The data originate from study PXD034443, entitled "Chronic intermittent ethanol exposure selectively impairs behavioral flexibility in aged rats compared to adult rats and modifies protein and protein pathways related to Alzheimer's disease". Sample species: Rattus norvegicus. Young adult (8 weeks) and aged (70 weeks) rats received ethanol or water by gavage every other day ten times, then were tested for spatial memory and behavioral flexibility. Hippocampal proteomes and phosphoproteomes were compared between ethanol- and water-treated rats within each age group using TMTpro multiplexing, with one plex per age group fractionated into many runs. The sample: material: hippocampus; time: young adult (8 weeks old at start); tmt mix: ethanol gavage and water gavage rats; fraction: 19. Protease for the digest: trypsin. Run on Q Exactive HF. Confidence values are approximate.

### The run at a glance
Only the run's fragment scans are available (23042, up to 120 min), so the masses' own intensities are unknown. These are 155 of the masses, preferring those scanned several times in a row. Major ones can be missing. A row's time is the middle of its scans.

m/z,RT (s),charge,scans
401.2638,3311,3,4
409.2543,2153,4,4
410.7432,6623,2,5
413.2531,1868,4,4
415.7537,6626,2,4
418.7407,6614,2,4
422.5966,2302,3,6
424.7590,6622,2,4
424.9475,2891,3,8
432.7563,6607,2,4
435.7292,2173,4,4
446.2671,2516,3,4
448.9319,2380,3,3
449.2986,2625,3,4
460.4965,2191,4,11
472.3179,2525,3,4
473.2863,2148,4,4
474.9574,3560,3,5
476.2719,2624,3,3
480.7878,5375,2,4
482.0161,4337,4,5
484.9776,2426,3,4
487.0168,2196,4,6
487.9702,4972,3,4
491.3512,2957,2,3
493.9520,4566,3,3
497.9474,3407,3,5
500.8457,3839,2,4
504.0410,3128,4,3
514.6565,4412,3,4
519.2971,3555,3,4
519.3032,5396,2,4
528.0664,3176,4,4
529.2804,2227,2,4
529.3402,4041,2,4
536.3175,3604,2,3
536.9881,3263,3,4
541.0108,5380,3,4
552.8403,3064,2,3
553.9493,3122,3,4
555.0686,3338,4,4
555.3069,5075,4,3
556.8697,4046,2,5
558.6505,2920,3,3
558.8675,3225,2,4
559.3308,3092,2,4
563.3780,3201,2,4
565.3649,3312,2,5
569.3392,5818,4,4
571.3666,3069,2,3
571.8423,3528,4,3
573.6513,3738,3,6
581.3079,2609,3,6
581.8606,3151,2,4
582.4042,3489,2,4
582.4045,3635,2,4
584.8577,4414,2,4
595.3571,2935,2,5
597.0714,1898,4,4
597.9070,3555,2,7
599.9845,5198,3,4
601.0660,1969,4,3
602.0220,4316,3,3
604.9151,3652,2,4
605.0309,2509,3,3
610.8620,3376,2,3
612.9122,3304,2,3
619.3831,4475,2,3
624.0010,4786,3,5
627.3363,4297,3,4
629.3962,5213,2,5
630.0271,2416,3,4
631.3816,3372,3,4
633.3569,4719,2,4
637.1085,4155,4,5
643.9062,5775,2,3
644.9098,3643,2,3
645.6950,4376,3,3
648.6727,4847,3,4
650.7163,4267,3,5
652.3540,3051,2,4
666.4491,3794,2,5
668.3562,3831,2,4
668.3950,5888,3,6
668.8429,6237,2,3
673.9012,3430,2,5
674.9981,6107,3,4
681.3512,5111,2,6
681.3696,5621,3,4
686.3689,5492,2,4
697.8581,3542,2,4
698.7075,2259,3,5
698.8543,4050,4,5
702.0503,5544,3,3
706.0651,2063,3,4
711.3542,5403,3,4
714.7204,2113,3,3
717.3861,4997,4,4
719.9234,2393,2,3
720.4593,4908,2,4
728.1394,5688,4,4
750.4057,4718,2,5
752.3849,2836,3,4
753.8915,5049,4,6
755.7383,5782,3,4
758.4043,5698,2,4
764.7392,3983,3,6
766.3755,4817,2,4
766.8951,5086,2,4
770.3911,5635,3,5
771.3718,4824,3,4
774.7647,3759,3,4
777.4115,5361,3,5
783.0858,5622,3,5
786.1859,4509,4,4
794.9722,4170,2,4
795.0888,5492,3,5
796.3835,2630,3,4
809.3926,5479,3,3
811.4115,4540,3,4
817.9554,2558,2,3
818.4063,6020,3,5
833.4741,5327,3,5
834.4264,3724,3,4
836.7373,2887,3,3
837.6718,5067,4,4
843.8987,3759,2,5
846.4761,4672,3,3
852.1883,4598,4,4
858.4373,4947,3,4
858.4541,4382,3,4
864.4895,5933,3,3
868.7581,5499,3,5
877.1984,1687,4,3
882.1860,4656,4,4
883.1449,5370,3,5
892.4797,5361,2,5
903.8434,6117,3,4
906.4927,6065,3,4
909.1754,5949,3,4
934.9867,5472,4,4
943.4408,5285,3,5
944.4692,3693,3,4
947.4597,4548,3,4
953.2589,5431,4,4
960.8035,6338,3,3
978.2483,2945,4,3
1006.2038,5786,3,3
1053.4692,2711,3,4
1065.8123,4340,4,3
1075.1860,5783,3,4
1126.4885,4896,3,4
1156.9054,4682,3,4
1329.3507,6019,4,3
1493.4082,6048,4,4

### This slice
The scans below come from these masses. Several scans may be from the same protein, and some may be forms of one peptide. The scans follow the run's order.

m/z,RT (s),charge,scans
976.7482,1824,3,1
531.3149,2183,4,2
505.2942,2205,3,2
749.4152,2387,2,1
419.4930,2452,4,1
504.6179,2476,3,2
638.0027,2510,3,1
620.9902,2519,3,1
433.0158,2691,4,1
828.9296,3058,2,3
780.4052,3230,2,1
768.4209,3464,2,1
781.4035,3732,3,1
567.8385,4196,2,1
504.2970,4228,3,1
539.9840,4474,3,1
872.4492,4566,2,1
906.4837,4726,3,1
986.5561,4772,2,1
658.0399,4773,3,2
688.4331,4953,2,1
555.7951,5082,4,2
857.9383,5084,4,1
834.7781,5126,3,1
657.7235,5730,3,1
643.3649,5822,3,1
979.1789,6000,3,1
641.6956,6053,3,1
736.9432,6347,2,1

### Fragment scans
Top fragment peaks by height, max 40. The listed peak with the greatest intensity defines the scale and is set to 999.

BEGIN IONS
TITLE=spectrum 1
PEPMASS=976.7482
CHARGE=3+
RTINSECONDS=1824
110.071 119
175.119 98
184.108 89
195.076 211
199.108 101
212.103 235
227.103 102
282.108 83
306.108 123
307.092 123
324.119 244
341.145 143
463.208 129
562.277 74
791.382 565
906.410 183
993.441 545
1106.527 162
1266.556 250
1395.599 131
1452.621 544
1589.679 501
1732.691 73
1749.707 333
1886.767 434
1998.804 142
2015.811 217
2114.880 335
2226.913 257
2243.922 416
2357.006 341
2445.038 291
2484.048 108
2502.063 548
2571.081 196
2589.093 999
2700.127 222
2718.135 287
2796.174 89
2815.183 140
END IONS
Peak identities:
175.119	y1 +R
463.208	y4 +C[Carbamidomethyl]GA
562.277	y5 +V
791.382	y7 +TQ
906.410	y8 +D
993.441	y9 +S
1106.527	y10 +I
1266.556	y11 +C[Carbamidomethyl]
1395.599	y12 +E
1452.621	y13 +G
1589.679	y14 +H
1749.707	y15 +C[Carbamidomethyl]
1886.767	y16 +H
2015.811	y17 +E
2114.880	y18 +V
2243.922	y19 +E
2357.006	y20 +I
212.103	b2 +NP
341.145	b3 +E
1732.691	y15-NH3
2226.913	y19-NH3
2484.048	y22-NH3
2571.081	y23-NH3
2700.127	y24-NH3
2796.174	y25-H2O
195.076	b2-NH3
324.119	b3-NH3
184.108	a2
199.108	PE-CO internal
227.103	PE internal
110.071	immonium H
Interpretation: NPESGSIEVEHC[Carbamidomethyl]HGEC[Carbamidomethyl]ISDTQVC[Carbamidomethyl]GAR
Confidence in the match: very strong
Source protein: WD repeat domain 54 (Wdr54, D3ZX63)

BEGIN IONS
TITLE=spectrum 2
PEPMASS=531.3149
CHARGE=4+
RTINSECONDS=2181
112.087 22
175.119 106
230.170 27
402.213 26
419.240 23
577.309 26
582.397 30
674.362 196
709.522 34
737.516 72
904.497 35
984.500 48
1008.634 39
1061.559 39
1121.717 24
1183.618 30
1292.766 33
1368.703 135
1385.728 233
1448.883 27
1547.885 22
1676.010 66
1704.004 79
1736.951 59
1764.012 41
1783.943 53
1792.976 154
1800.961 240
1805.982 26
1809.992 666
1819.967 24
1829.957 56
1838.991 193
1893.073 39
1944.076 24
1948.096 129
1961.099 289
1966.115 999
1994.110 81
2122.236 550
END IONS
Peak identities:
175.119	y1 +R
419.240	y3 +PF
577.309	y5 +SA
674.362	y6 +P
1385.728	y13
737.516	b1 +[TMTpro]-K[TMTpro]
1008.634	b4 +PSS
1121.717	b5 +L
1448.883	b8 +GNR
1704.004	b11 +PSA
402.213	y3-NH3
984.500	y9-NH3
1368.703	y13-NH3
709.522	a1
1676.010	a11
2122.236	precursor
112.087	immonium R-NH3
Interpretation: [TMTpro]-K[TMTpro]PSSLGNRPSAPFR
Confidence in the match: very strong
Source protein: Gprc5b protein (Gprc5b, B2RZ13)

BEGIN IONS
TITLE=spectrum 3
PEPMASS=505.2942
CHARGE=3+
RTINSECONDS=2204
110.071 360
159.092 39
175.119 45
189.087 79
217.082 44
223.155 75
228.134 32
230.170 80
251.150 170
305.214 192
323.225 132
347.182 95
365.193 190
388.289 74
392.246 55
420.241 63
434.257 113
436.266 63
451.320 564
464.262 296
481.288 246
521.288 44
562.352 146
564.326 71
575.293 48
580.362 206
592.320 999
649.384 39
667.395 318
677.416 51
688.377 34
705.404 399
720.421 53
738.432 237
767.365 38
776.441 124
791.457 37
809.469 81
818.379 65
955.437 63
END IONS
Peak identities:
451.320	y1 +K[TMTpro]
580.362	y2 +E
667.395	y3 +S
738.432	y4 +A
809.469	y5 +A
251.150	b2 +HL
365.193	b3 +N
464.262	b4 +V
592.320	b5 +Q
705.404	b6 +I
776.441	b7 +A
562.352	y2-H2O
649.384	y3-H2O
720.421	y4-H2O
791.457	y5-H2O
347.182	b3-H2O
575.293	b5-NH3
688.377	b6-NH3
223.155	a2
436.266	a4
564.326	a5
189.087	SE-CO internal
217.082	SE internal
228.134	LN internal
110.071	immonium H
305.214	cleaved tag
Interpretation: HLNVQIAASEK[TMTpro]
Confidence in the match: very strong
Source protein: Voltage-dependent L-type calcium channel subunit beta-1 (Cacnb1, P54283)

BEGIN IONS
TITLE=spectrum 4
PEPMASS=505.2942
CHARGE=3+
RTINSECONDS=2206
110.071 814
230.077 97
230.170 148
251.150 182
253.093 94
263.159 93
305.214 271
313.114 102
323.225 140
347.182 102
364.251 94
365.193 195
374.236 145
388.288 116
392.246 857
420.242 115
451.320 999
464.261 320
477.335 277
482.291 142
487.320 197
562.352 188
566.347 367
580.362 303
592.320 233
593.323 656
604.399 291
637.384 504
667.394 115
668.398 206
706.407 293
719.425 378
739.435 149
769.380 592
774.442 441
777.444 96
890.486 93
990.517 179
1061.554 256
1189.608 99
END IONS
Same precursor as scan 3 and at about the same time. The peaks in common include scan 3's b2, b3, b4, b5, y1, y2 and y3.
Peak identities:
451.320	y1 +K[TMTpro]
580.362	y2 +E
667.394	y3 +S
251.150	b2 +HL
365.193	b3 +N
464.261	b4 +V
592.320	b5 +Q
562.352	y2-H2O
347.182	b3-H2O
110.071	immonium H
305.214	cleaved tag
Interpretation: HLNVQIAASEK[TMTpro]
Confidence in the match: very strong
Source protein: Voltage-dependent L-type calcium channel subunit beta-1 (Cacnb1, P54283)

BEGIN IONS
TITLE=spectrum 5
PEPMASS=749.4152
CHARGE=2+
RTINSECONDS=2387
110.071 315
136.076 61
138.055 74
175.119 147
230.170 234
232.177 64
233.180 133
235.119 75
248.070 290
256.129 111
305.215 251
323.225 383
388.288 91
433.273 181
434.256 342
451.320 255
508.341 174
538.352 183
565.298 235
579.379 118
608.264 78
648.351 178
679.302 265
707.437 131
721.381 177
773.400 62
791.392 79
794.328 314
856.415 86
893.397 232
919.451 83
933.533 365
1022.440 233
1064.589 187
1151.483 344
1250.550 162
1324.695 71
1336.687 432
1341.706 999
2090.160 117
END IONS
Peak identities:
451.320	y1 +K[TMTpro]
508.341	y2 +G
579.379	y3 +A
707.437	y5 +GA
933.533	y7 +PE
434.256	b1 +[TMTpro]-E
565.298	b2 +M
791.392	b4 +PE
919.451	b6 +GA
305.215	cleaved tag
Interpretation: [TMTpro]-EMPEGAAGK[TMTpro]
Confidence in the match: very strong
Source protein: Very long chain fatty acid elongase 2 (Elovl2, D4A612)

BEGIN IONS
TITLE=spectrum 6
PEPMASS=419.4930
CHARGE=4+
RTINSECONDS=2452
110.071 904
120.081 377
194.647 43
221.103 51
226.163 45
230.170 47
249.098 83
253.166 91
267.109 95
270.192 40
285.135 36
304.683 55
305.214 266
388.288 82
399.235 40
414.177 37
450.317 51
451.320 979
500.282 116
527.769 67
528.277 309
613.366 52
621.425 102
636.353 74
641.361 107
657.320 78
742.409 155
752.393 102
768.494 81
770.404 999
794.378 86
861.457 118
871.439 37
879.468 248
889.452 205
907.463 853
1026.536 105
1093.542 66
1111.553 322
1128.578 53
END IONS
Peak identities:
451.320	y1 +K[TMTpro]
226.163	y1²⁺
621.425	y3 +GI
768.494	y4 +F
270.192	b2 +IR
399.235	b3 +E
528.277	b4 +E
641.361	b5 +I
770.404	b6 +E
907.463	b7 +H
527.769	b8²⁺ +F
1111.553	b9 +G
253.166	b2-NH3
752.393	b6-H2O
889.452	b7-H2O
1093.542	b9-H2O
500.282	a4
613.366	a5
742.409	a6
879.468	a7
249.098	EH-H2O internal
267.109	EH internal
285.135	HF internal
414.177	EHF internal
110.071	immonium H
120.081	immonium F
305.214	cleaved tag
Interpretation: IREEIEHFGIK[TMTpro]
Confidence in the match: very strong
Source protein: Septin-4 (Septin4, A0A096MJN4)

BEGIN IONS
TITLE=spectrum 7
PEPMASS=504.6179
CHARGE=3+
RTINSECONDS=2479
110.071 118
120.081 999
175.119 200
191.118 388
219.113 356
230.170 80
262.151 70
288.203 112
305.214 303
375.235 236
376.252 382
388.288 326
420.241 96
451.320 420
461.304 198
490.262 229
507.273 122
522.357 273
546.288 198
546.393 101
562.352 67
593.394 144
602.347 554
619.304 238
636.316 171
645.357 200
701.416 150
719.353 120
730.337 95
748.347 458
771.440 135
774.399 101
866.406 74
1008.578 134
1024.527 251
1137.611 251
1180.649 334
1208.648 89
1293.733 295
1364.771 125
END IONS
Peak identities:
175.119	y1 +R
262.151	y2 +S
375.235	y3 +I
490.262	y4 +D
619.304	y5 +E
748.347	y6 +E
1180.649	y7 +K[TMTpro]
1293.733	y8 +L
1364.771	y9 +A
219.113	b2 +FA
1137.611	b7
730.337	y6-H2O
191.118	a2
546.393	LK[TMTpro] internal
562.352	K[TMTpro]E internal
120.081	immonium F
305.214	cleaved tag
Interpretation: FALK[TMTpro]EEDISR
Confidence in the match: very strong
Source protein: Mitochondrial fission regulator 1-like (Mtfr1l, Q5XII9)

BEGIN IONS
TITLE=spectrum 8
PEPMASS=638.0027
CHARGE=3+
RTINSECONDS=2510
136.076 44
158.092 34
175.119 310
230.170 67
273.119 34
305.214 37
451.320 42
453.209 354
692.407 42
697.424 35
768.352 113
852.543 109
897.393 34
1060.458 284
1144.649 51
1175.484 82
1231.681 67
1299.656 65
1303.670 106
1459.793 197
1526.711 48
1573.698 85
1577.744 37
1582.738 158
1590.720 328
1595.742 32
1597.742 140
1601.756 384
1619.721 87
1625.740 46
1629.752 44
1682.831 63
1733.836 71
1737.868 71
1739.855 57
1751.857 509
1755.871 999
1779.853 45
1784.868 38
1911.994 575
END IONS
Peak identities:
175.119	y1 +R
453.209	y3 +YD
768.352	y6 +SLD
897.393	y7 +E
1060.458	y8 +Y
1175.484	y9 +D
852.543	b2 +[TMTpro]-K[TMTpro]D
1144.649	b4 +YE
1231.681	b5 +S
1459.793	b7 +LD
1737.868	b9 +YD
158.092	y1-NH3
273.119	y2-NH3
1911.994	precursor
136.076	immonium Y
305.214	cleaved tag
Interpretation: [TMTpro]-K[TMTpro]DYESLDYDR
Confidence in the match: very strong
Source protein: Chloride channel protein (Clcn6, A6IU39)

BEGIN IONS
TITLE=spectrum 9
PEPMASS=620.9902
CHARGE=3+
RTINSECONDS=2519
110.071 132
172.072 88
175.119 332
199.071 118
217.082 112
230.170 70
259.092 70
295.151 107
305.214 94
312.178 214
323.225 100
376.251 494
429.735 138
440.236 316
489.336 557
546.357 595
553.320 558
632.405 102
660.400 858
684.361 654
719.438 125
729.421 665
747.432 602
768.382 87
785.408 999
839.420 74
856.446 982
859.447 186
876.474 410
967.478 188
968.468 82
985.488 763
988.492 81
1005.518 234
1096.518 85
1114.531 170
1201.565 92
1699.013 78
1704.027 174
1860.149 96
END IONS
Peak identities:
175.119	y1 +R
312.178	y2 +H
440.236	y3 +Q
553.320	y4 +L
684.361	y5 +M
785.408	y6 +T
856.446	y7 +A
985.488	y8 +E
1114.531	y9 +E
1201.565	y10 +S
376.251	b1 +[TMTpro]-A
489.336	b2 +L
546.357	b3 +G
660.400	b4 +N
747.432	b5 +S
876.474	b6 +E
1005.518	b7 +E
295.151	y2-NH3
768.382	y6-NH3
839.420	y7-NH3
967.478	y8-H2O
968.468	y8-NH3
1096.518	y9-H2O
729.421	b5-H2O
859.447	b6-NH3
988.492	b7-NH3
632.405	a4
719.438	a5
172.072	GN internal
199.071	SE-H2O internal
217.082	SE internal
259.092	EE internal
110.071	immonium H
305.214	cleaved tag
Interpretation: [TMTpro]-ALGNSEEATMLQHR
Confidence in the match: very strong
Source protein: Utrophin (Utrn, G3V7L1)

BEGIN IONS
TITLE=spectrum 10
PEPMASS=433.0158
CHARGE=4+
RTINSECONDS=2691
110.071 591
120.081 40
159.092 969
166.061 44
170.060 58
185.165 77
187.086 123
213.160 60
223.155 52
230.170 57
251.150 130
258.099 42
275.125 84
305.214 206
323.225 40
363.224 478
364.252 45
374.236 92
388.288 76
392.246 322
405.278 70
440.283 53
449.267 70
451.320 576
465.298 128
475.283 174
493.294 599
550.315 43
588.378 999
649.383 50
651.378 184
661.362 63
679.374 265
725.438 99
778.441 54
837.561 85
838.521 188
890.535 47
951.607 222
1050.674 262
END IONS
Peak identities:
451.320	y1 +K[TMTpro]
588.378	y2 +H
725.438	y3 +H
363.224	y3²⁺
838.521	y4 +L
951.607	y5 +I
1050.674	y6 +V
392.246	b1 +[TMTpro]-S
493.294	b2 +T
679.374	b3 +W
778.441	b4 +V
475.283	b2-H2O
661.362	b3-H2O
364.252	a1
465.298	a2
651.378	a3
185.165	VI-CO internal
213.160	VI internal
223.155	LH-CO internal
251.150	LH internal
275.125	HH internal
110.071	immonium H
159.092	immonium W
305.214	cleaved tag
Interpretation: [TMTpro]-STWVILHHK[TMTpro]
Confidence in the match: very strong
Source protein: Cytochrome b5 (Cyb5a, P00173)

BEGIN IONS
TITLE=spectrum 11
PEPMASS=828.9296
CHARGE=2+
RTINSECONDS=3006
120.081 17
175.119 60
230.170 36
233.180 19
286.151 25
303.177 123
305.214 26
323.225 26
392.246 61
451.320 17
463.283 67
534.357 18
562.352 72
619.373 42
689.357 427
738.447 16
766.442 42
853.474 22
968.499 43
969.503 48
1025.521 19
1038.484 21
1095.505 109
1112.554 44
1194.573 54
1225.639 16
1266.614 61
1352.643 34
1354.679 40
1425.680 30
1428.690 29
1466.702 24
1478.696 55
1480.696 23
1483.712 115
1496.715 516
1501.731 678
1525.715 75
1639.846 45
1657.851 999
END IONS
Peak identities:
175.119	y1 +R
303.177	y2 +Q
689.357	y6
1038.484	y9 +FSN[Deamidated]
1095.505	y10 +G
1194.573	y11 +V
392.246	b1 +[TMTpro]-S
463.283	b2 +A
562.352	b3 +V
619.373	b4 +G
766.442	b5 +F
853.474	b6 +S
968.499	b7 +N[Deamidated]
1025.521	b8 +G
1112.554	b9 +S
1225.639	b10 +L
1354.679	b11 +E
286.151	y2-NH3
534.357	a3
738.447	a5
120.081	immonium F
305.214	cleaved tag
969.503	b7 iso1
Interpretation: [TMTpro]-SAVGFSN[Deamidated]GSLEQR
Confidence in the match: very strong
Source protein: Gprc5b protein (Gprc5b, B2RZ13)

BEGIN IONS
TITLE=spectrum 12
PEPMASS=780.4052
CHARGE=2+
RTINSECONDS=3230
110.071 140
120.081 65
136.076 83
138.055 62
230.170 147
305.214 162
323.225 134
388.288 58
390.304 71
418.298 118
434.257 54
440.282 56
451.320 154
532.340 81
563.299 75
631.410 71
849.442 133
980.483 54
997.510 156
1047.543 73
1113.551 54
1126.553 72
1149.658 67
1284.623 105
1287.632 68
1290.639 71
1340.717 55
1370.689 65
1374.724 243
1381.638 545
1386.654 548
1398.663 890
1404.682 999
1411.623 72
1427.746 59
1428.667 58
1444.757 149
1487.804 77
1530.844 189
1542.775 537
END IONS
Peak identities:
451.320	y1 +K[TMTpro]
997.510	y5
1126.553	y6 +E
434.257	b1 +[TMTpro]-E
563.299	b2 +E
849.442	y4-NH3
980.483	y5-NH3
305.214	cleaved tag
Interpretation: [TMTpro]-EEMDWNK[TMTpro]
Confidence in the match: very weak
Source protein: RCG49984, isoform CRA_b (rCG_49984, A6JV62), if the peptide is right

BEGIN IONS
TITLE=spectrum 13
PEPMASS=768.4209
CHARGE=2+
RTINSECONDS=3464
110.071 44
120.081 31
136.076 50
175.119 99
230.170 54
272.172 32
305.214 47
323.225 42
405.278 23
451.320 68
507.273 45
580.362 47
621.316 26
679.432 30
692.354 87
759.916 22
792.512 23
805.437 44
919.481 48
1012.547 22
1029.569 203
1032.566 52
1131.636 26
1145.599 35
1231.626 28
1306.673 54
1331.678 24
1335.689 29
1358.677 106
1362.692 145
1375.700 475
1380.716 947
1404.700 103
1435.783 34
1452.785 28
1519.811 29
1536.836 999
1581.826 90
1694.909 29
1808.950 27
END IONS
Peak identities:
175.119	y1 +R
1029.569	y9
507.273	b2 +[TMTpro]-SD
621.316	b3 +N
692.354	b4 +A
805.437	b5 +L
919.481	b6 +N
1032.566	b7 +L
1131.636	b8 +V
1012.547	y9-NH3
305.214	cleaved tag
Interpretation: [TMTpro]-SDNALNLVTER
Confidence in the match: very strong
Source protein: Prickle-like protein 1 (Prickle1, Q71QF9)

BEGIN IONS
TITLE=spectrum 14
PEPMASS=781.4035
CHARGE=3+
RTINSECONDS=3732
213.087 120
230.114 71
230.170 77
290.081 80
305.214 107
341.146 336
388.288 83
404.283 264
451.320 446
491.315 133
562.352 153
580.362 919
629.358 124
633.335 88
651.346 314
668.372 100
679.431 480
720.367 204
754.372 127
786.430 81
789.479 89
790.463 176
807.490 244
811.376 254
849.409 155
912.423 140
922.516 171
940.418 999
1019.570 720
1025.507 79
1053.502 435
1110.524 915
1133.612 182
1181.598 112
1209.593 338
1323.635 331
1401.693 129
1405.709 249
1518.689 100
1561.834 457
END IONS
Peak identities:
451.320	y1 +K[TMTpro]
580.362	y2 +E
679.431	y3 +V
807.490	y4 +Q
922.516	y5 +D
1019.570	y6 +P
1133.612	y7 +N
404.283	b1 +[TMTpro]-V
491.315	b2 +S
651.346	b3 +C[Carbamidomethyl]
811.376	b4 +C[Carbamidomethyl]
940.418	b5 +E
1053.502	b6 +L
1110.524	b7 +G
1209.593	b8 +V
1323.635	b9 +N
562.352	y2-H2O
789.479	y4-H2O
790.463	y4-NH3
633.335	b3-H2O
1518.689	b11-NH3
912.423	a5
1025.507	a6
1181.598	a8
213.087	PD internal
290.081	C[Carbamidomethyl]E internal
341.146	PDQ internal
305.214	cleaved tag
Interpretation: [TMTpro]-VSC[Carbamidomethyl]C[Carbamidomethyl]ELGVNPDQVEK[TMTpro]
Confidence in the match: very strong
Source protein: Ankrd40 protein (Ankrd40, A0A9K3Y7U6)

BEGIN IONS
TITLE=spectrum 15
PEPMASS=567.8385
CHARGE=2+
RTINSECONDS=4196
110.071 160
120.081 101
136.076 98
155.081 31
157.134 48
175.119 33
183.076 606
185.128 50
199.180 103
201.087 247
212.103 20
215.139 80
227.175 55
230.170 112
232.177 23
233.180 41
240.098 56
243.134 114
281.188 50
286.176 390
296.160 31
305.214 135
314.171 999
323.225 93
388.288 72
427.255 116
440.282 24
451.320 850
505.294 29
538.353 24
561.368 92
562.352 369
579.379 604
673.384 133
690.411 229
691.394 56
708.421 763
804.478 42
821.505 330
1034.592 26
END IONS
Peak identities:
451.320	y1 +K[TMTpro]
579.379	y2 +Q
708.421	y3 +E
821.505	y4 +L
201.087	b2 +[Acetyl]-SA
314.171	b3 +L
427.255	b4 +L
561.368	y2-H2O
562.352	y2-NH3
690.411	y3-H2O
691.394	y3-NH3
804.478	y4-NH3
183.076	b2-H2O
296.160	b3-H2O
286.176	a3
157.134	AL-CO internal
185.128	AL internal
199.180	LL-CO internal
215.139	LE-CO internal
227.175	LL internal
243.134	LE internal
305.214	cleaved tag
Interpretation: [Acetyl]-SALLEQK[TMTpro]
Confidence in the match: strong
Source protein: Ankrd40 protein (Ankrd40, A0A9K3Y7U6)

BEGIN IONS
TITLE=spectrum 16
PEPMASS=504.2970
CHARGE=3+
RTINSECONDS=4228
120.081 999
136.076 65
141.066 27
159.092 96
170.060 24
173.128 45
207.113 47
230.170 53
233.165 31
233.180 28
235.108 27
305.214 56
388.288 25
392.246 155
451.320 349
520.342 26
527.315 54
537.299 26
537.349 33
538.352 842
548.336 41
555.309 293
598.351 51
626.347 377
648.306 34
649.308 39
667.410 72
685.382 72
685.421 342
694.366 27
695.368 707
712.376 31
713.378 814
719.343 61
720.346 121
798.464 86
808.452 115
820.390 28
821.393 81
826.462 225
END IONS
Peak identities:
451.320	y1 +K[TMTpro]
538.352	y2 +S
685.421	y3 +F
392.246	b1 +[TMTpro]-S
555.309	b2 +Y
626.347	b3 +A
713.378	b4 +S
826.462	b5 +L
520.342	y2-H2O
667.410	y3-H2O
537.299	b2-H2O
695.368	b4-H2O
808.452	b5-H2O
527.315	a2
598.351	a3
685.382	a4
798.464	a5
207.113	YA-CO internal
235.108	YA internal
120.081	immonium F
136.076	immonium Y
305.214	cleaved tag
Interpretation: [TMTpro]-SYASLFSK[TMTpro]
Confidence in the match: very strong
Source protein: SUMO-activating enzyme subunit 2 (Uba2, B1WC32)

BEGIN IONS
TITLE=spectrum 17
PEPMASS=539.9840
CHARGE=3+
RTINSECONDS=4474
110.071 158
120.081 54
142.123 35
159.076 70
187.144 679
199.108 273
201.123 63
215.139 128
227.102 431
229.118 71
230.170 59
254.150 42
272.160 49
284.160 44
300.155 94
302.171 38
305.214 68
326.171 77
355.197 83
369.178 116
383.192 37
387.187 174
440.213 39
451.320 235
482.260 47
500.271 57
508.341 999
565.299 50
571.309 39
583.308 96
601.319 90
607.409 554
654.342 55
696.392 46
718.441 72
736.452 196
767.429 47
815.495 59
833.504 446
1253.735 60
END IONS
Peak identities:
451.320	y1 +K[TMTpro]
508.341	y2 +G
607.409	y3 +V
736.452	y4 +E
833.504	y5 +P
215.139	b2 +TI
302.171	b3 +S
601.319	b6 +ALD
718.441	y4-H2O
815.495	y5-H2O
284.160	b3-H2O
355.197	b4-H2O
583.308	b6-H2O
696.392	b7-H2O
767.429	b8-H2O
187.144	a2
159.076	SA internal
199.108	PE-CO internal
201.123	IS internal
227.102	PE internal
229.118	LD internal
254.150	ISA-H2O internal
272.160	ISA internal
300.155	ALD internal
326.171	PEV internal
383.192	PEVG internal
387.187	SALD internal
305.214	cleaved tag
Interpretation: TISALDLAPEVGK[TMTpro]
Confidence in the match: very strong
Source protein: WD repeat domain 54 (Wdr54, D3ZX63)

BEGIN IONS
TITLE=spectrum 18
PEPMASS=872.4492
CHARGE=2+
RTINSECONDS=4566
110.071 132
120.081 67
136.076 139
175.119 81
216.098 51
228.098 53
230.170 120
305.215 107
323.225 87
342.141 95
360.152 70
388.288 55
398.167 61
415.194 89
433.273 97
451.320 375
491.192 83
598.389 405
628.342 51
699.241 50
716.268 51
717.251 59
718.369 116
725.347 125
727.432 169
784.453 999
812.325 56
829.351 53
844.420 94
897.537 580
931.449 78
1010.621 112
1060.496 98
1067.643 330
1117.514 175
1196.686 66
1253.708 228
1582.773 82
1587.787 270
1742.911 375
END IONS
Peak identities:
451.320	y1 +K[TMTpro]
598.389	y2 +F
727.432	y3 +E
784.453	y4 +G
897.537	y5 +L
1010.621	y6 +L
1067.643	y7 +G
1196.686	y8 +E
1253.708	y9 +G
360.152	b4
491.192	b5 +M
228.098	b3-H2O
342.141	b4-H2O
716.268	b8-H2O
717.251	b8-NH3
829.351	b9-H2O
216.098	TN internal
120.081	immonium F
305.215	cleaved tag
Interpretation: SGTNMGEGLLGEFK[TMTpro]
Confidence in the match: very strong
Source protein: Diacylglycerol kinase (Dgke, A0A096UWG9)

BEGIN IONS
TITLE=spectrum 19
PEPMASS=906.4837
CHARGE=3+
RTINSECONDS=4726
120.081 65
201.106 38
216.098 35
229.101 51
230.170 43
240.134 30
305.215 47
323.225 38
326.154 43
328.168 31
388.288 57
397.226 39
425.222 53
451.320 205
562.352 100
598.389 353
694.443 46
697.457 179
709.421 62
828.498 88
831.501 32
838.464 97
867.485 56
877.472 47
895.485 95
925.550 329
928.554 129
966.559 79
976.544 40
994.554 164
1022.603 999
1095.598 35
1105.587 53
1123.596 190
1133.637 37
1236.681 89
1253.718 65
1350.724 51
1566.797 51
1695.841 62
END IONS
Peak identities:
451.320	y1 +K[TMTpro]
598.389	y2 +F
697.457	y3 +V
828.498	y4 +M
925.550	y5 +P
1022.603	y6 +P
562.352	b2 +EK[TMTpro]
709.421	b3 +F
838.464	b4 +E
895.485	b5 +G
994.554	b6 +V
1123.596	b7 +E
1236.681	b8 +L
1350.724	b9 +N
1566.797	b11 +TD
1695.841	b12 +E
1133.637	y7-H2O
877.472	b5-H2O
976.544	b6-H2O
1105.587	b7-H2O
867.485	a5
966.559	a6
1095.598	a7
201.106	PM-CO internal
216.098	NT internal
229.101	PM internal
326.154	PPM internal
328.168	PMV internal
425.222	PPMV internal
120.081	immonium F
305.215	cleaved tag
Interpretation: EK[TMTpro]FEGVELNTDEPPMVFK[TMTpro]
Confidence in the match: very strong
Source protein: Ubiquitin carboxyl-terminal hydrolase (Usp14, Q5U2N2)

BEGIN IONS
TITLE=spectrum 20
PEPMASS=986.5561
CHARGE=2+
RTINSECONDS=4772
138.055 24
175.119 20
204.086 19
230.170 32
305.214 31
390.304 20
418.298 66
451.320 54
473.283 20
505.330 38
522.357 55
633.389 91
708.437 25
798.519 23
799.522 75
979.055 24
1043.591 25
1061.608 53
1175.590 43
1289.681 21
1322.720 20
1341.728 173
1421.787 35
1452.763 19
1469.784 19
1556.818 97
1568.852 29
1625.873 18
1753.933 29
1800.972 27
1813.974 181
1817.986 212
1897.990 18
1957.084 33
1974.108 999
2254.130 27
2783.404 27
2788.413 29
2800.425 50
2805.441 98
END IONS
Peak identities:
175.119	y1 +R
473.283	y4 +GLQ
798.519	y7 +LIV
418.298	b1 +[TMTpro]-L
505.330	b2 +S
633.389	b3 +Q
390.304	a1
305.214	cleaved tag
Interpretation: [TMTpro]-LSQPAEEDLIVGLQR
Confidence in the match: strong
Source protein: Protein deacetylase HDAC6 (Hdac6, A0A1L5YJQ7)

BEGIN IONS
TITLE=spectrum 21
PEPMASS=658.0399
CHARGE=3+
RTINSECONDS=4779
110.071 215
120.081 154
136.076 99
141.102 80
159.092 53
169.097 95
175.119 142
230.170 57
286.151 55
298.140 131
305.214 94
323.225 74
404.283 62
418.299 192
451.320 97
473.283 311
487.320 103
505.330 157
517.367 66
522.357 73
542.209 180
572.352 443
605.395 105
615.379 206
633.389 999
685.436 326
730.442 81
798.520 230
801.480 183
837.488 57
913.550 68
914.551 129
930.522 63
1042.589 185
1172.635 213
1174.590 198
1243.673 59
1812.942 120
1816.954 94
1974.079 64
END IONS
The same neutral mass as scan 20, at another charge and at about the same time. Recurring here: that scan's b1, b2, b3, y1, y4 and y7.
Peak identities:
175.119	y1 +R
473.283	y4 +GLQ
572.352	y5 +V
685.436	y6 +I
798.520	y7 +L
913.550	y8 +D
1042.589	y9 +E
418.299	b1 +[TMTpro]-L
505.330	b2 +S
633.389	b3 +Q
730.442	b4 +P
801.480	b5 +A
930.522	b6 +E
1174.590	b8 +ED
286.151	y2-NH3
487.320	b2-H2O
615.379	b3-H2O
605.395	a3
141.102	PA-CO internal
169.097	PA internal
298.140	PAE internal
542.209	PAEED internal
305.214	cleaved tag
Interpretation: [TMTpro]-LSQPAEEDLIVGLQR
Confidence in the match: very strong
Source protein: Protein deacetylase HDAC6 (Hdac6, A0A1L5YJQ7)

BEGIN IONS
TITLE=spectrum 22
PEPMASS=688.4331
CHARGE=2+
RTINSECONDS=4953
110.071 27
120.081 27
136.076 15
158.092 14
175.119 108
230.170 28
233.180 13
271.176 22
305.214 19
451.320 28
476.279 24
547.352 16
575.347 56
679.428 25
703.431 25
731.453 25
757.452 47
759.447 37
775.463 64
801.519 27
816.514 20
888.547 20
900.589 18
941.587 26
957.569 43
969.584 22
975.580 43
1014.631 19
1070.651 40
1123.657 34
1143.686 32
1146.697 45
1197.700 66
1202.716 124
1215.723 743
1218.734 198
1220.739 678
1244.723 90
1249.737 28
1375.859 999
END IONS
Peak identities:
175.119	y1 +R
801.519	y7
900.589	y8 +V
1014.631	y9 +N
476.279	b2 +[TMTpro]-GN
575.347	b3 +V
775.463	b5 +LS
888.547	b6 +L
975.580	b7 +S
158.092	y1-NH3
271.176	y2-NH3
757.452	b5-H2O
957.569	b7-H2O
1070.651	b8-H2O
547.352	a3
679.428	precursor-H2O²⁺
1375.859	precursor
305.214	cleaved tag
Interpretation: [TMTpro]-GNVLSLSLLR
Confidence in the match: strong
Source protein: Alpha-mannosidase 2C1 (Man2c1, P21139)

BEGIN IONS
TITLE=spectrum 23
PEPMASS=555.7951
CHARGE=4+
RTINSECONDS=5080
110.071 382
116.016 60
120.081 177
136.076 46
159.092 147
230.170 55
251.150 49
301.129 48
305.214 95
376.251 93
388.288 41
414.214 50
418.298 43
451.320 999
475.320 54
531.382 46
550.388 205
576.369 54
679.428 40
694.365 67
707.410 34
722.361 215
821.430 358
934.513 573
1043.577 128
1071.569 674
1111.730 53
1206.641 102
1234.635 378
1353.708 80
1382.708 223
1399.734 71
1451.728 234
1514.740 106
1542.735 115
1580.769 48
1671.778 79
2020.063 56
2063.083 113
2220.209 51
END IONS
Peak identities:
451.320	y1 +K[TMTpro]
550.388	y2 +V
679.428	y3 +E
1399.734	y8
376.251	b1 +[TMTpro]-A
722.361	b3 +C[Carbamidomethyl]W
821.430	b4 +V
934.513	b5 +L
1071.569	b6 +H
1234.635	b7 +Y
1382.708	y8-NH3
694.365	a3
1043.577	a6
1206.641	a7
251.150	LH internal
301.129	HY internal
414.214	LHY internal
110.071	immonium H
120.081	immonium F
136.076	immonium Y
159.092	immonium W
305.214	cleaved tag
Interpretation: [TMTpro]-AC[Carbamidomethyl]WVLHYFC[Carbamidomethyl]EVK[TMTpro]
Confidence in the match: very strong
Source protein: Importin 7 (Predicted), isoform CRA_c (Ipo7, A6I801)

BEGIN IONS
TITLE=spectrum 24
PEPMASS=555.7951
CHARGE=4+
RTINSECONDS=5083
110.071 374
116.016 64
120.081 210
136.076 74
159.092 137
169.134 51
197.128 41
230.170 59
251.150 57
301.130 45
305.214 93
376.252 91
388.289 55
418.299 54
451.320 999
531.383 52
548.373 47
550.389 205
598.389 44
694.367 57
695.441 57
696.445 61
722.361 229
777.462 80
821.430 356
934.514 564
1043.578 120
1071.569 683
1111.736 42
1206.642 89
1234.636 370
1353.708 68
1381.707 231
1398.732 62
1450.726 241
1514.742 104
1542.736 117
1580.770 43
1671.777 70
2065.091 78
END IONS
The same precursor as scan 23 and at about the same time. Shared peaks include that scan's b1, b3, b4, b5, b6, b7, y1 and y2.
Peak identities:
451.320	y1 +K[TMTpro]
550.389	y2 +V
376.252	b1 +[TMTpro]-A
722.361	b3 +C[Carbamidomethyl]W
821.430	b4 +V
934.514	b5 +L
1071.569	b6 +H
1234.636	b7 +Y
1381.707	b8 +F
694.367	a3
1043.578	a6
1206.642	a7
1353.708	a8
251.150	LH internal
301.130	HY internal
110.071	immonium H
120.081	immonium F
136.076	immonium Y
159.092	immonium W
305.214	cleaved tag
Interpretation: [TMTpro]-AC[Carbamidomethyl]WVLHYFC[Carbamidomethyl]EVK[TMTpro]
Confidence in the match: very strong
Source protein: Importin 7 (Predicted), isoform CRA_c (Ipo7, A6I801)

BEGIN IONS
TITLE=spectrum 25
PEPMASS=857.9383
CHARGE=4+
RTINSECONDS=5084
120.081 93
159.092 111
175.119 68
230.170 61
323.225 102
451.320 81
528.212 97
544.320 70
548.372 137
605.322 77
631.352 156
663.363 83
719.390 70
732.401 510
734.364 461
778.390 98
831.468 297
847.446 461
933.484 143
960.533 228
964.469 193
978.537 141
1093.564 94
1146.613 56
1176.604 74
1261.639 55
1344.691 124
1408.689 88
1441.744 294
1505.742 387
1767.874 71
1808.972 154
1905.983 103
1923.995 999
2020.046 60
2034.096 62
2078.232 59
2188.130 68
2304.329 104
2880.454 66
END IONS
Peak identities:
175.119	y1 +R
544.320	y5
631.352	y6 +S
732.401	y7 +T
831.468	y8 +V
978.537	y9 +F
1093.564	y10 +D
1408.689	y13 +PAM[Oxidation]
1505.742	y14 +P
605.322	b4
734.364	b5 +E
847.446	b6 +L
960.533	b7 +I
1146.613	b8 +W
1261.639	b9 +D
1808.972	b11 +K[TMTpro]D
1923.995	b12 +D
1176.604	y11-CH4SO
1344.691	y13-CH4SO
1441.744	y14-CH4SO
1905.983	b12-H2O
528.212	PPAM[Oxidation]D internal
663.363	DK[TMTpro]D internal
778.390	DK[TMTpro]DD internal
120.081	immonium F
159.092	immonium W
Interpretation: [TMTpro]-GDGAELIWDK[TMTpro]DDPPAM[Oxidation]DFVTSAANLR
Confidence in the match: very strong
Source protein: SUMO-activating enzyme subunit 2 (Uba2, B1WC32)

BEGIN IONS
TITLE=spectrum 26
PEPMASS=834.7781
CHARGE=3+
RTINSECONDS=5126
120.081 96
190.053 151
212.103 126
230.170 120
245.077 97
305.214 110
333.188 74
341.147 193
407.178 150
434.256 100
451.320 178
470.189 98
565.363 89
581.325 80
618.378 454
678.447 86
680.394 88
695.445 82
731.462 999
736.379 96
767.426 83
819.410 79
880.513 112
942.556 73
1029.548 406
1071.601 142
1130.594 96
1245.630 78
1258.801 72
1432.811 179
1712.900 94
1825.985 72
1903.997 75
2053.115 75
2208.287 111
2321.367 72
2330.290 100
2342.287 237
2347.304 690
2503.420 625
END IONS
Peak identities:
407.178	y4
819.410	y8
1029.548	y10 +PL
1130.594	y11 +T
618.378	b3 +[TMTpro]-ALE
731.462	b4 +L
942.556	b6 +PN
1071.601	b7 +E
341.147	PNE internal
470.189	PNEE internal
305.214	cleaved tag
Interpretation: [TMTpro]-ALELPNEEATTPLDLALHGGH
Confidence in the match: strong
Source protein: Rho guanine nucleotide exchange factor 28 (Arhgef28, P0C6P5)

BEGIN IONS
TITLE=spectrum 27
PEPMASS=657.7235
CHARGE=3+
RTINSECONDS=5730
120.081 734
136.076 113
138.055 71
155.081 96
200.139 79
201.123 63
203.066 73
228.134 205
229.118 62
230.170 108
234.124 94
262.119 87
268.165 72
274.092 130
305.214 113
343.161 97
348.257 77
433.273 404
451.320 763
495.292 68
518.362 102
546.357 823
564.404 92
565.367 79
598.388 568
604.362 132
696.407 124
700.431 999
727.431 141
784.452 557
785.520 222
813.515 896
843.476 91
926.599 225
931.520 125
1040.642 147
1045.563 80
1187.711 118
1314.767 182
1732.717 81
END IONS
Peak identities:
451.320	y1 +K[TMTpro]
598.388	y2 +F
727.431	y3 +E
784.452	y4 +G
931.520	y5 +F
1045.563	y6 +N
433.273	b1 +[TMTpro]-Q
546.357	b2 +L
700.431	b4 +PG
813.515	b5 +L
926.599	b6 +L
1040.642	b7 +N
1187.711	b8 +F
518.362	a2
785.520	a5
155.081	PG internal
200.139	LN-CO internal
228.134	LN internal
234.124	NF-CO internal
262.119	NF internal
268.165	LPG internal
495.292	PGLLN internal
120.081	immonium F
305.214	cleaved tag
Interpretation: [TMTpro]-QLPGLLNFGEFK[TMTpro]
Confidence in the match: very strong
Source protein: Chloride channel protein (Clcn6, A6IU39)

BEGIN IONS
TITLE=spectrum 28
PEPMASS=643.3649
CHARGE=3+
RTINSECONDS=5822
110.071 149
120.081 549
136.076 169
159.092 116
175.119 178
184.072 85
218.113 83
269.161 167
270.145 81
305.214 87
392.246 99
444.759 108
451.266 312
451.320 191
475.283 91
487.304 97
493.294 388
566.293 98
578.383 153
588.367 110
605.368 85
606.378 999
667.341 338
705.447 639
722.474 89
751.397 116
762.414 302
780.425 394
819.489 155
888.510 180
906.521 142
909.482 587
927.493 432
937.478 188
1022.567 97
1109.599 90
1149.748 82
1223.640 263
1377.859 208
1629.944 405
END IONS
Peak identities:
175.119	y1 +R
451.266	y3 +LY
566.293	y4 +D
667.341	y5 +T
780.425	y6 +L
927.493	y7 +F
1109.599	y9 +S[Dehydrated]L
1223.640	y10 +N
392.246	b1 +[TMTpro]-S
493.294	b2 +T
606.378	b3 +L
705.447	b4 +V
819.489	b5 +N
888.510	b6 +S[Dehydrated]
762.414	y6-H2O
909.482	y7-H2O
1022.567	y8-H2O
475.283	b2-H2O
588.367	b3-H2O
578.383	a3
184.072	NS[Dehydrated] internal
120.081	immonium F
136.076	immonium Y
305.214	cleaved tag
Interpretation: [TMTpro]-STLVNS[Dehydrated]LFLTDLYR
Confidence in the match: weak
Source protein: Septin-4 (Septin4, A0A096MJN4), if the peptide is right

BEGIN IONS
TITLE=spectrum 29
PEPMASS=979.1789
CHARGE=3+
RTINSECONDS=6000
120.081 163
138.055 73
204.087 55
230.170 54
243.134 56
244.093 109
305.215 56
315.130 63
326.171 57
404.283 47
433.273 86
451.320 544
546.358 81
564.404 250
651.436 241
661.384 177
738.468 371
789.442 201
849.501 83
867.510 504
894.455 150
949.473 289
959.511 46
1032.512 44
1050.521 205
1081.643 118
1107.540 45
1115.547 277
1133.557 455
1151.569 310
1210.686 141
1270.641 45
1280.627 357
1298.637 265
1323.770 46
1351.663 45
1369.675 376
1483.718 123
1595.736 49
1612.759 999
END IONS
Peak identities:
451.320	y1 +K[TMTpro]
564.404	y2 +L
651.436	y3 +S
738.468	y4 +S
867.510	y5 +E
1081.643	y7 +TI
1210.686	y8 +E
1323.770	y9 +I
433.273	b1 +[TMTpro]-Q
546.358	b2 +L
661.384	b3 +D
789.442	b4 +Q
949.473	b5 +C[Carbamidomethyl]
1050.521	b6 +T
1151.569	b7 +T
1298.637	b8 +F
1369.675	b9 +A
1483.718	b10 +N
1612.759	b11 +E
849.501	y5-H2O
1032.512	b6-H2O
1133.557	b7-H2O
1280.627	b8-H2O
1351.663	b9-H2O
1595.736	b11-NH3
1270.641	a8
243.134	EI internal
244.093	DQ internal
315.130	ANE internal
120.081	immonium F
305.215	cleaved tag
Interpretation: [TMTpro]-QLDQC[Carbamidomethyl]TTFANEIETIESSLK[TMTpro]
Confidence in the match: very strong
Source protein: Utrophin (Utrn, G3V7L1)

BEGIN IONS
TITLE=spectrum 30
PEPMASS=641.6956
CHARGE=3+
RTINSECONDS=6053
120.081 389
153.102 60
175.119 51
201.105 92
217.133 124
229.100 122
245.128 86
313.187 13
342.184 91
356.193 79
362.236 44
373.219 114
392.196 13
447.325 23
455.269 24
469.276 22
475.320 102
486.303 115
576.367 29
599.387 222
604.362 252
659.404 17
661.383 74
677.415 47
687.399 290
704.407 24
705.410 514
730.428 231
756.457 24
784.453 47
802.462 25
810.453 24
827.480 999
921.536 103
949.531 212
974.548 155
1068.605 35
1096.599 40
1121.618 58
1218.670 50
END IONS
Peak identities:
175.119	y1 +R
373.219	y3 +PT
486.303	y4 +L
599.387	y5 +I
730.428	y6 +M
827.480	y7 +P
974.548	y8 +F
1121.618	y9 +F
1218.670	y10 +P
362.236	b1 +[TMTpro]-G
475.320	b2 +L
604.362	b3 +E
705.410	b4 +T
802.462	b5 +P
949.531	b6 +F
1096.599	b7 +F
356.193	y3-NH3
469.276	y4-NH3
810.453	y7-NH3
687.399	b4-H2O
784.453	b5-H2O
447.325	a2
576.367	a3
677.415	a4
921.536	a6
1068.605	a7
201.105	PM-CO internal
217.133	PF-CO internal
229.100	PM internal
245.128	PF internal
342.184	PMI internal
392.196	PFF internal
455.269	PMIL internal
120.081	immonium F
Interpretation: [TMTpro]-GLETPFFPMILPTR
Confidence in the match: very strong
Source protein: Phosphorylase b kinase regulatory subunit (Phka2, A0A8I6A710)

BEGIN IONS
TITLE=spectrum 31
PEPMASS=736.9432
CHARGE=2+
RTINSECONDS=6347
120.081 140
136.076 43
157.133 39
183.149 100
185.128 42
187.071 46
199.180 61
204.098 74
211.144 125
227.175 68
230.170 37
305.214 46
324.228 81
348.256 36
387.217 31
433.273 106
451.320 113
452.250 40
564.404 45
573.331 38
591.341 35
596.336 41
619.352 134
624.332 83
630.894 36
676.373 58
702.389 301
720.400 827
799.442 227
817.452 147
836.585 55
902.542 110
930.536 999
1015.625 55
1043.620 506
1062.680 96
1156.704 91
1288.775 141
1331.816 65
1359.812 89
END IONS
Peak identities:
204.098	y2 +AN
433.273	b1 +[TMTpro]-Q
619.352	b2 +W
720.400	b3 +T
817.452	b4 +P
930.536	b5 +L
1043.620	b6 +I
1156.704	b7 +I
187.071	y2-NH3
702.389	b3-H2O
799.442	b4-H2O
902.542	a5
1015.625	a6
157.133	LA-CO internal
183.149	PL-CO internal
185.128	LA internal
199.180	LI-CO internal
211.144	PL internal
227.175	LI internal
324.228	PLI internal
305.214	cleaved tag
Interpretation: [TMTpro]-QWTPLIILAN
Confidence in the match: very strong
Source protein: Diacylglycerol kinase (Dgke, A0A096UWG9)

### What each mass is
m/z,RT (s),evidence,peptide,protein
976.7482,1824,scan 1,NPESGSIEVEHC[Carbamidomethyl]HGEC[Carbamidomethyl]ISDTQVC[Carbamidomethyl]GAR,Wdr54
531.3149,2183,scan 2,[TMTpro]-K[TMTpro]PSSLGNRPSAPFR,Gprc5b
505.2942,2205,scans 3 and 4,HLNVQIAASEK[TMTpro],Cacnb1
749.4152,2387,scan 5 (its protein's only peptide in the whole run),[TMTpro]-EMPEGAAGK[TMTpro],Elovl2 (rests on one peptide)
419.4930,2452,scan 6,IREEIEHFGIK[TMTpro],Septin4
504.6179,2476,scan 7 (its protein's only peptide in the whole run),FALK[TMTpro]EEDISR,Mtfr1l (rests on one peptide)
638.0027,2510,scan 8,[TMTpro]-K[TMTpro]DYESLDYDR,Clcn6
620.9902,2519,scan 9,[TMTpro]-ALGNSEEATMLQHR,Utrn
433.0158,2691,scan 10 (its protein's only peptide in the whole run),[TMTpro]-STWVILHHK[TMTpro],Cyb5a (rests on one peptide)
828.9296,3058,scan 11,[TMTpro]-SAVGFSN[Deamidated]GSLEQR,Gprc5b
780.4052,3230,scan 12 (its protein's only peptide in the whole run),[TMTpro]-EEMDWNK[TMTpro] (only a guess),"RCG49984, isoform CRA_b (A6JV62), if the peptide is right (rests on one peptide)"
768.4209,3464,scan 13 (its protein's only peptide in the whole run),[TMTpro]-SDNALNLVTER,Prickle1 (rests on one peptide)
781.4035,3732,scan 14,[TMTpro]-VSC[Carbamidomethyl]C[Carbamidomethyl]ELGVNPDQVEK[TMTpro],Ankrd40
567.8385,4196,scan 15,[Acetyl]-SALLEQK[TMTpro],Ankrd40
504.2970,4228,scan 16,[TMTpro]-SYASLFSK[TMTpro],Uba2
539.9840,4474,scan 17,TISALDLAPEVGK[TMTpro],Wdr54
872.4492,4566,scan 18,SGTNMGEGLLGEFK[TMTpro],Dgke
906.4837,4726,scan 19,EK[TMTpro]FEGVELNTDEPPMVFK[TMTpro],Usp14
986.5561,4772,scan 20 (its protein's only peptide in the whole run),[TMTpro]-LSQPAEEDLIVGLQR,Hdac6 (rests on one peptide)
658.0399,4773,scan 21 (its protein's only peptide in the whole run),[TMTpro]-LSQPAEEDLIVGLQR,Hdac6 (rests on one peptide)
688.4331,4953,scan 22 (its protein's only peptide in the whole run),[TMTpro]-GNVLSLSLLR,Man2c1 (rests on one peptide)
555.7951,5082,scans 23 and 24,[TMTpro]-AC[Carbamidomethyl]WVLHYFC[Carbamidomethyl]EVK[TMTpro],Ipo7
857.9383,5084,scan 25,[TMTpro]-GDGAELIWDK[TMTpro]DDPPAM[Oxidation]DFVTSAANLR,Uba2
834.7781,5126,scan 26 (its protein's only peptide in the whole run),[TMTpro]-ALELPNEEATTPLDLALHGGH,Arhgef28 (rests on one peptide)
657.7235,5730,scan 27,[TMTpro]-QLPGLLNFGEFK[TMTpro],Clcn6
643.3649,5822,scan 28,[TMTpro]-STLVNS[Dehydrated]LFLTDLYR (only a guess),"Septin4, if the peptide is right"
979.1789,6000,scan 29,[TMTpro]-QLDQC[Carbamidomethyl]TTFANEIETIESSLK[TMTpro],Utrn
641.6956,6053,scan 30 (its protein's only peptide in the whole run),[TMTpro]-GLETPFFPMILPTR,Phka2 (rests on one peptide)
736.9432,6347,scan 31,[TMTpro]-QWTPLIILAN,Dgke

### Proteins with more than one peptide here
- Scans 1 and 17: 2 peptides of WD repeat domain 54 (Wdr54, D3ZX63). These scans cover residues 254-266 and 284-309 of its 334 residues.
- Scans 2 and 11: 2 peptides of Gprc5b protein (Gprc5b, B2RZ13). These scans cover residues 383-395 and 402-415 of its 446 residues.
- Scans 8 and 27: 2 peptides of Chloride channel protein (Clcn6, A6IU39). These scans cover residues 46-55 and 307-318 of its 870 residues.
- Scans 9 and 29: 2 peptides of Utrophin (Utrn, G3V7L1). These scans cover residues 1055-1074 and 2506-2519 of its 3419 residues.
- Scans 14 and 15: 2 peptides of Ankrd40 protein (Ankrd40, A0A9K3Y7U6). These scans cover residues 2-8 and 290-304 of its 363 residues.
- Scans 16 and 25: 2 peptides of SUMO-activating enzyme subunit 2 (Uba2, B1WC32). These scans cover residues 316-323 and 336-361 of its 639 residues.
- Scans 18 and 31: 2 peptides of Diacylglycerol kinase (Dgke, A0A096UWG9). These scans cover residues 214-223 and 226-239 of its 567 residues.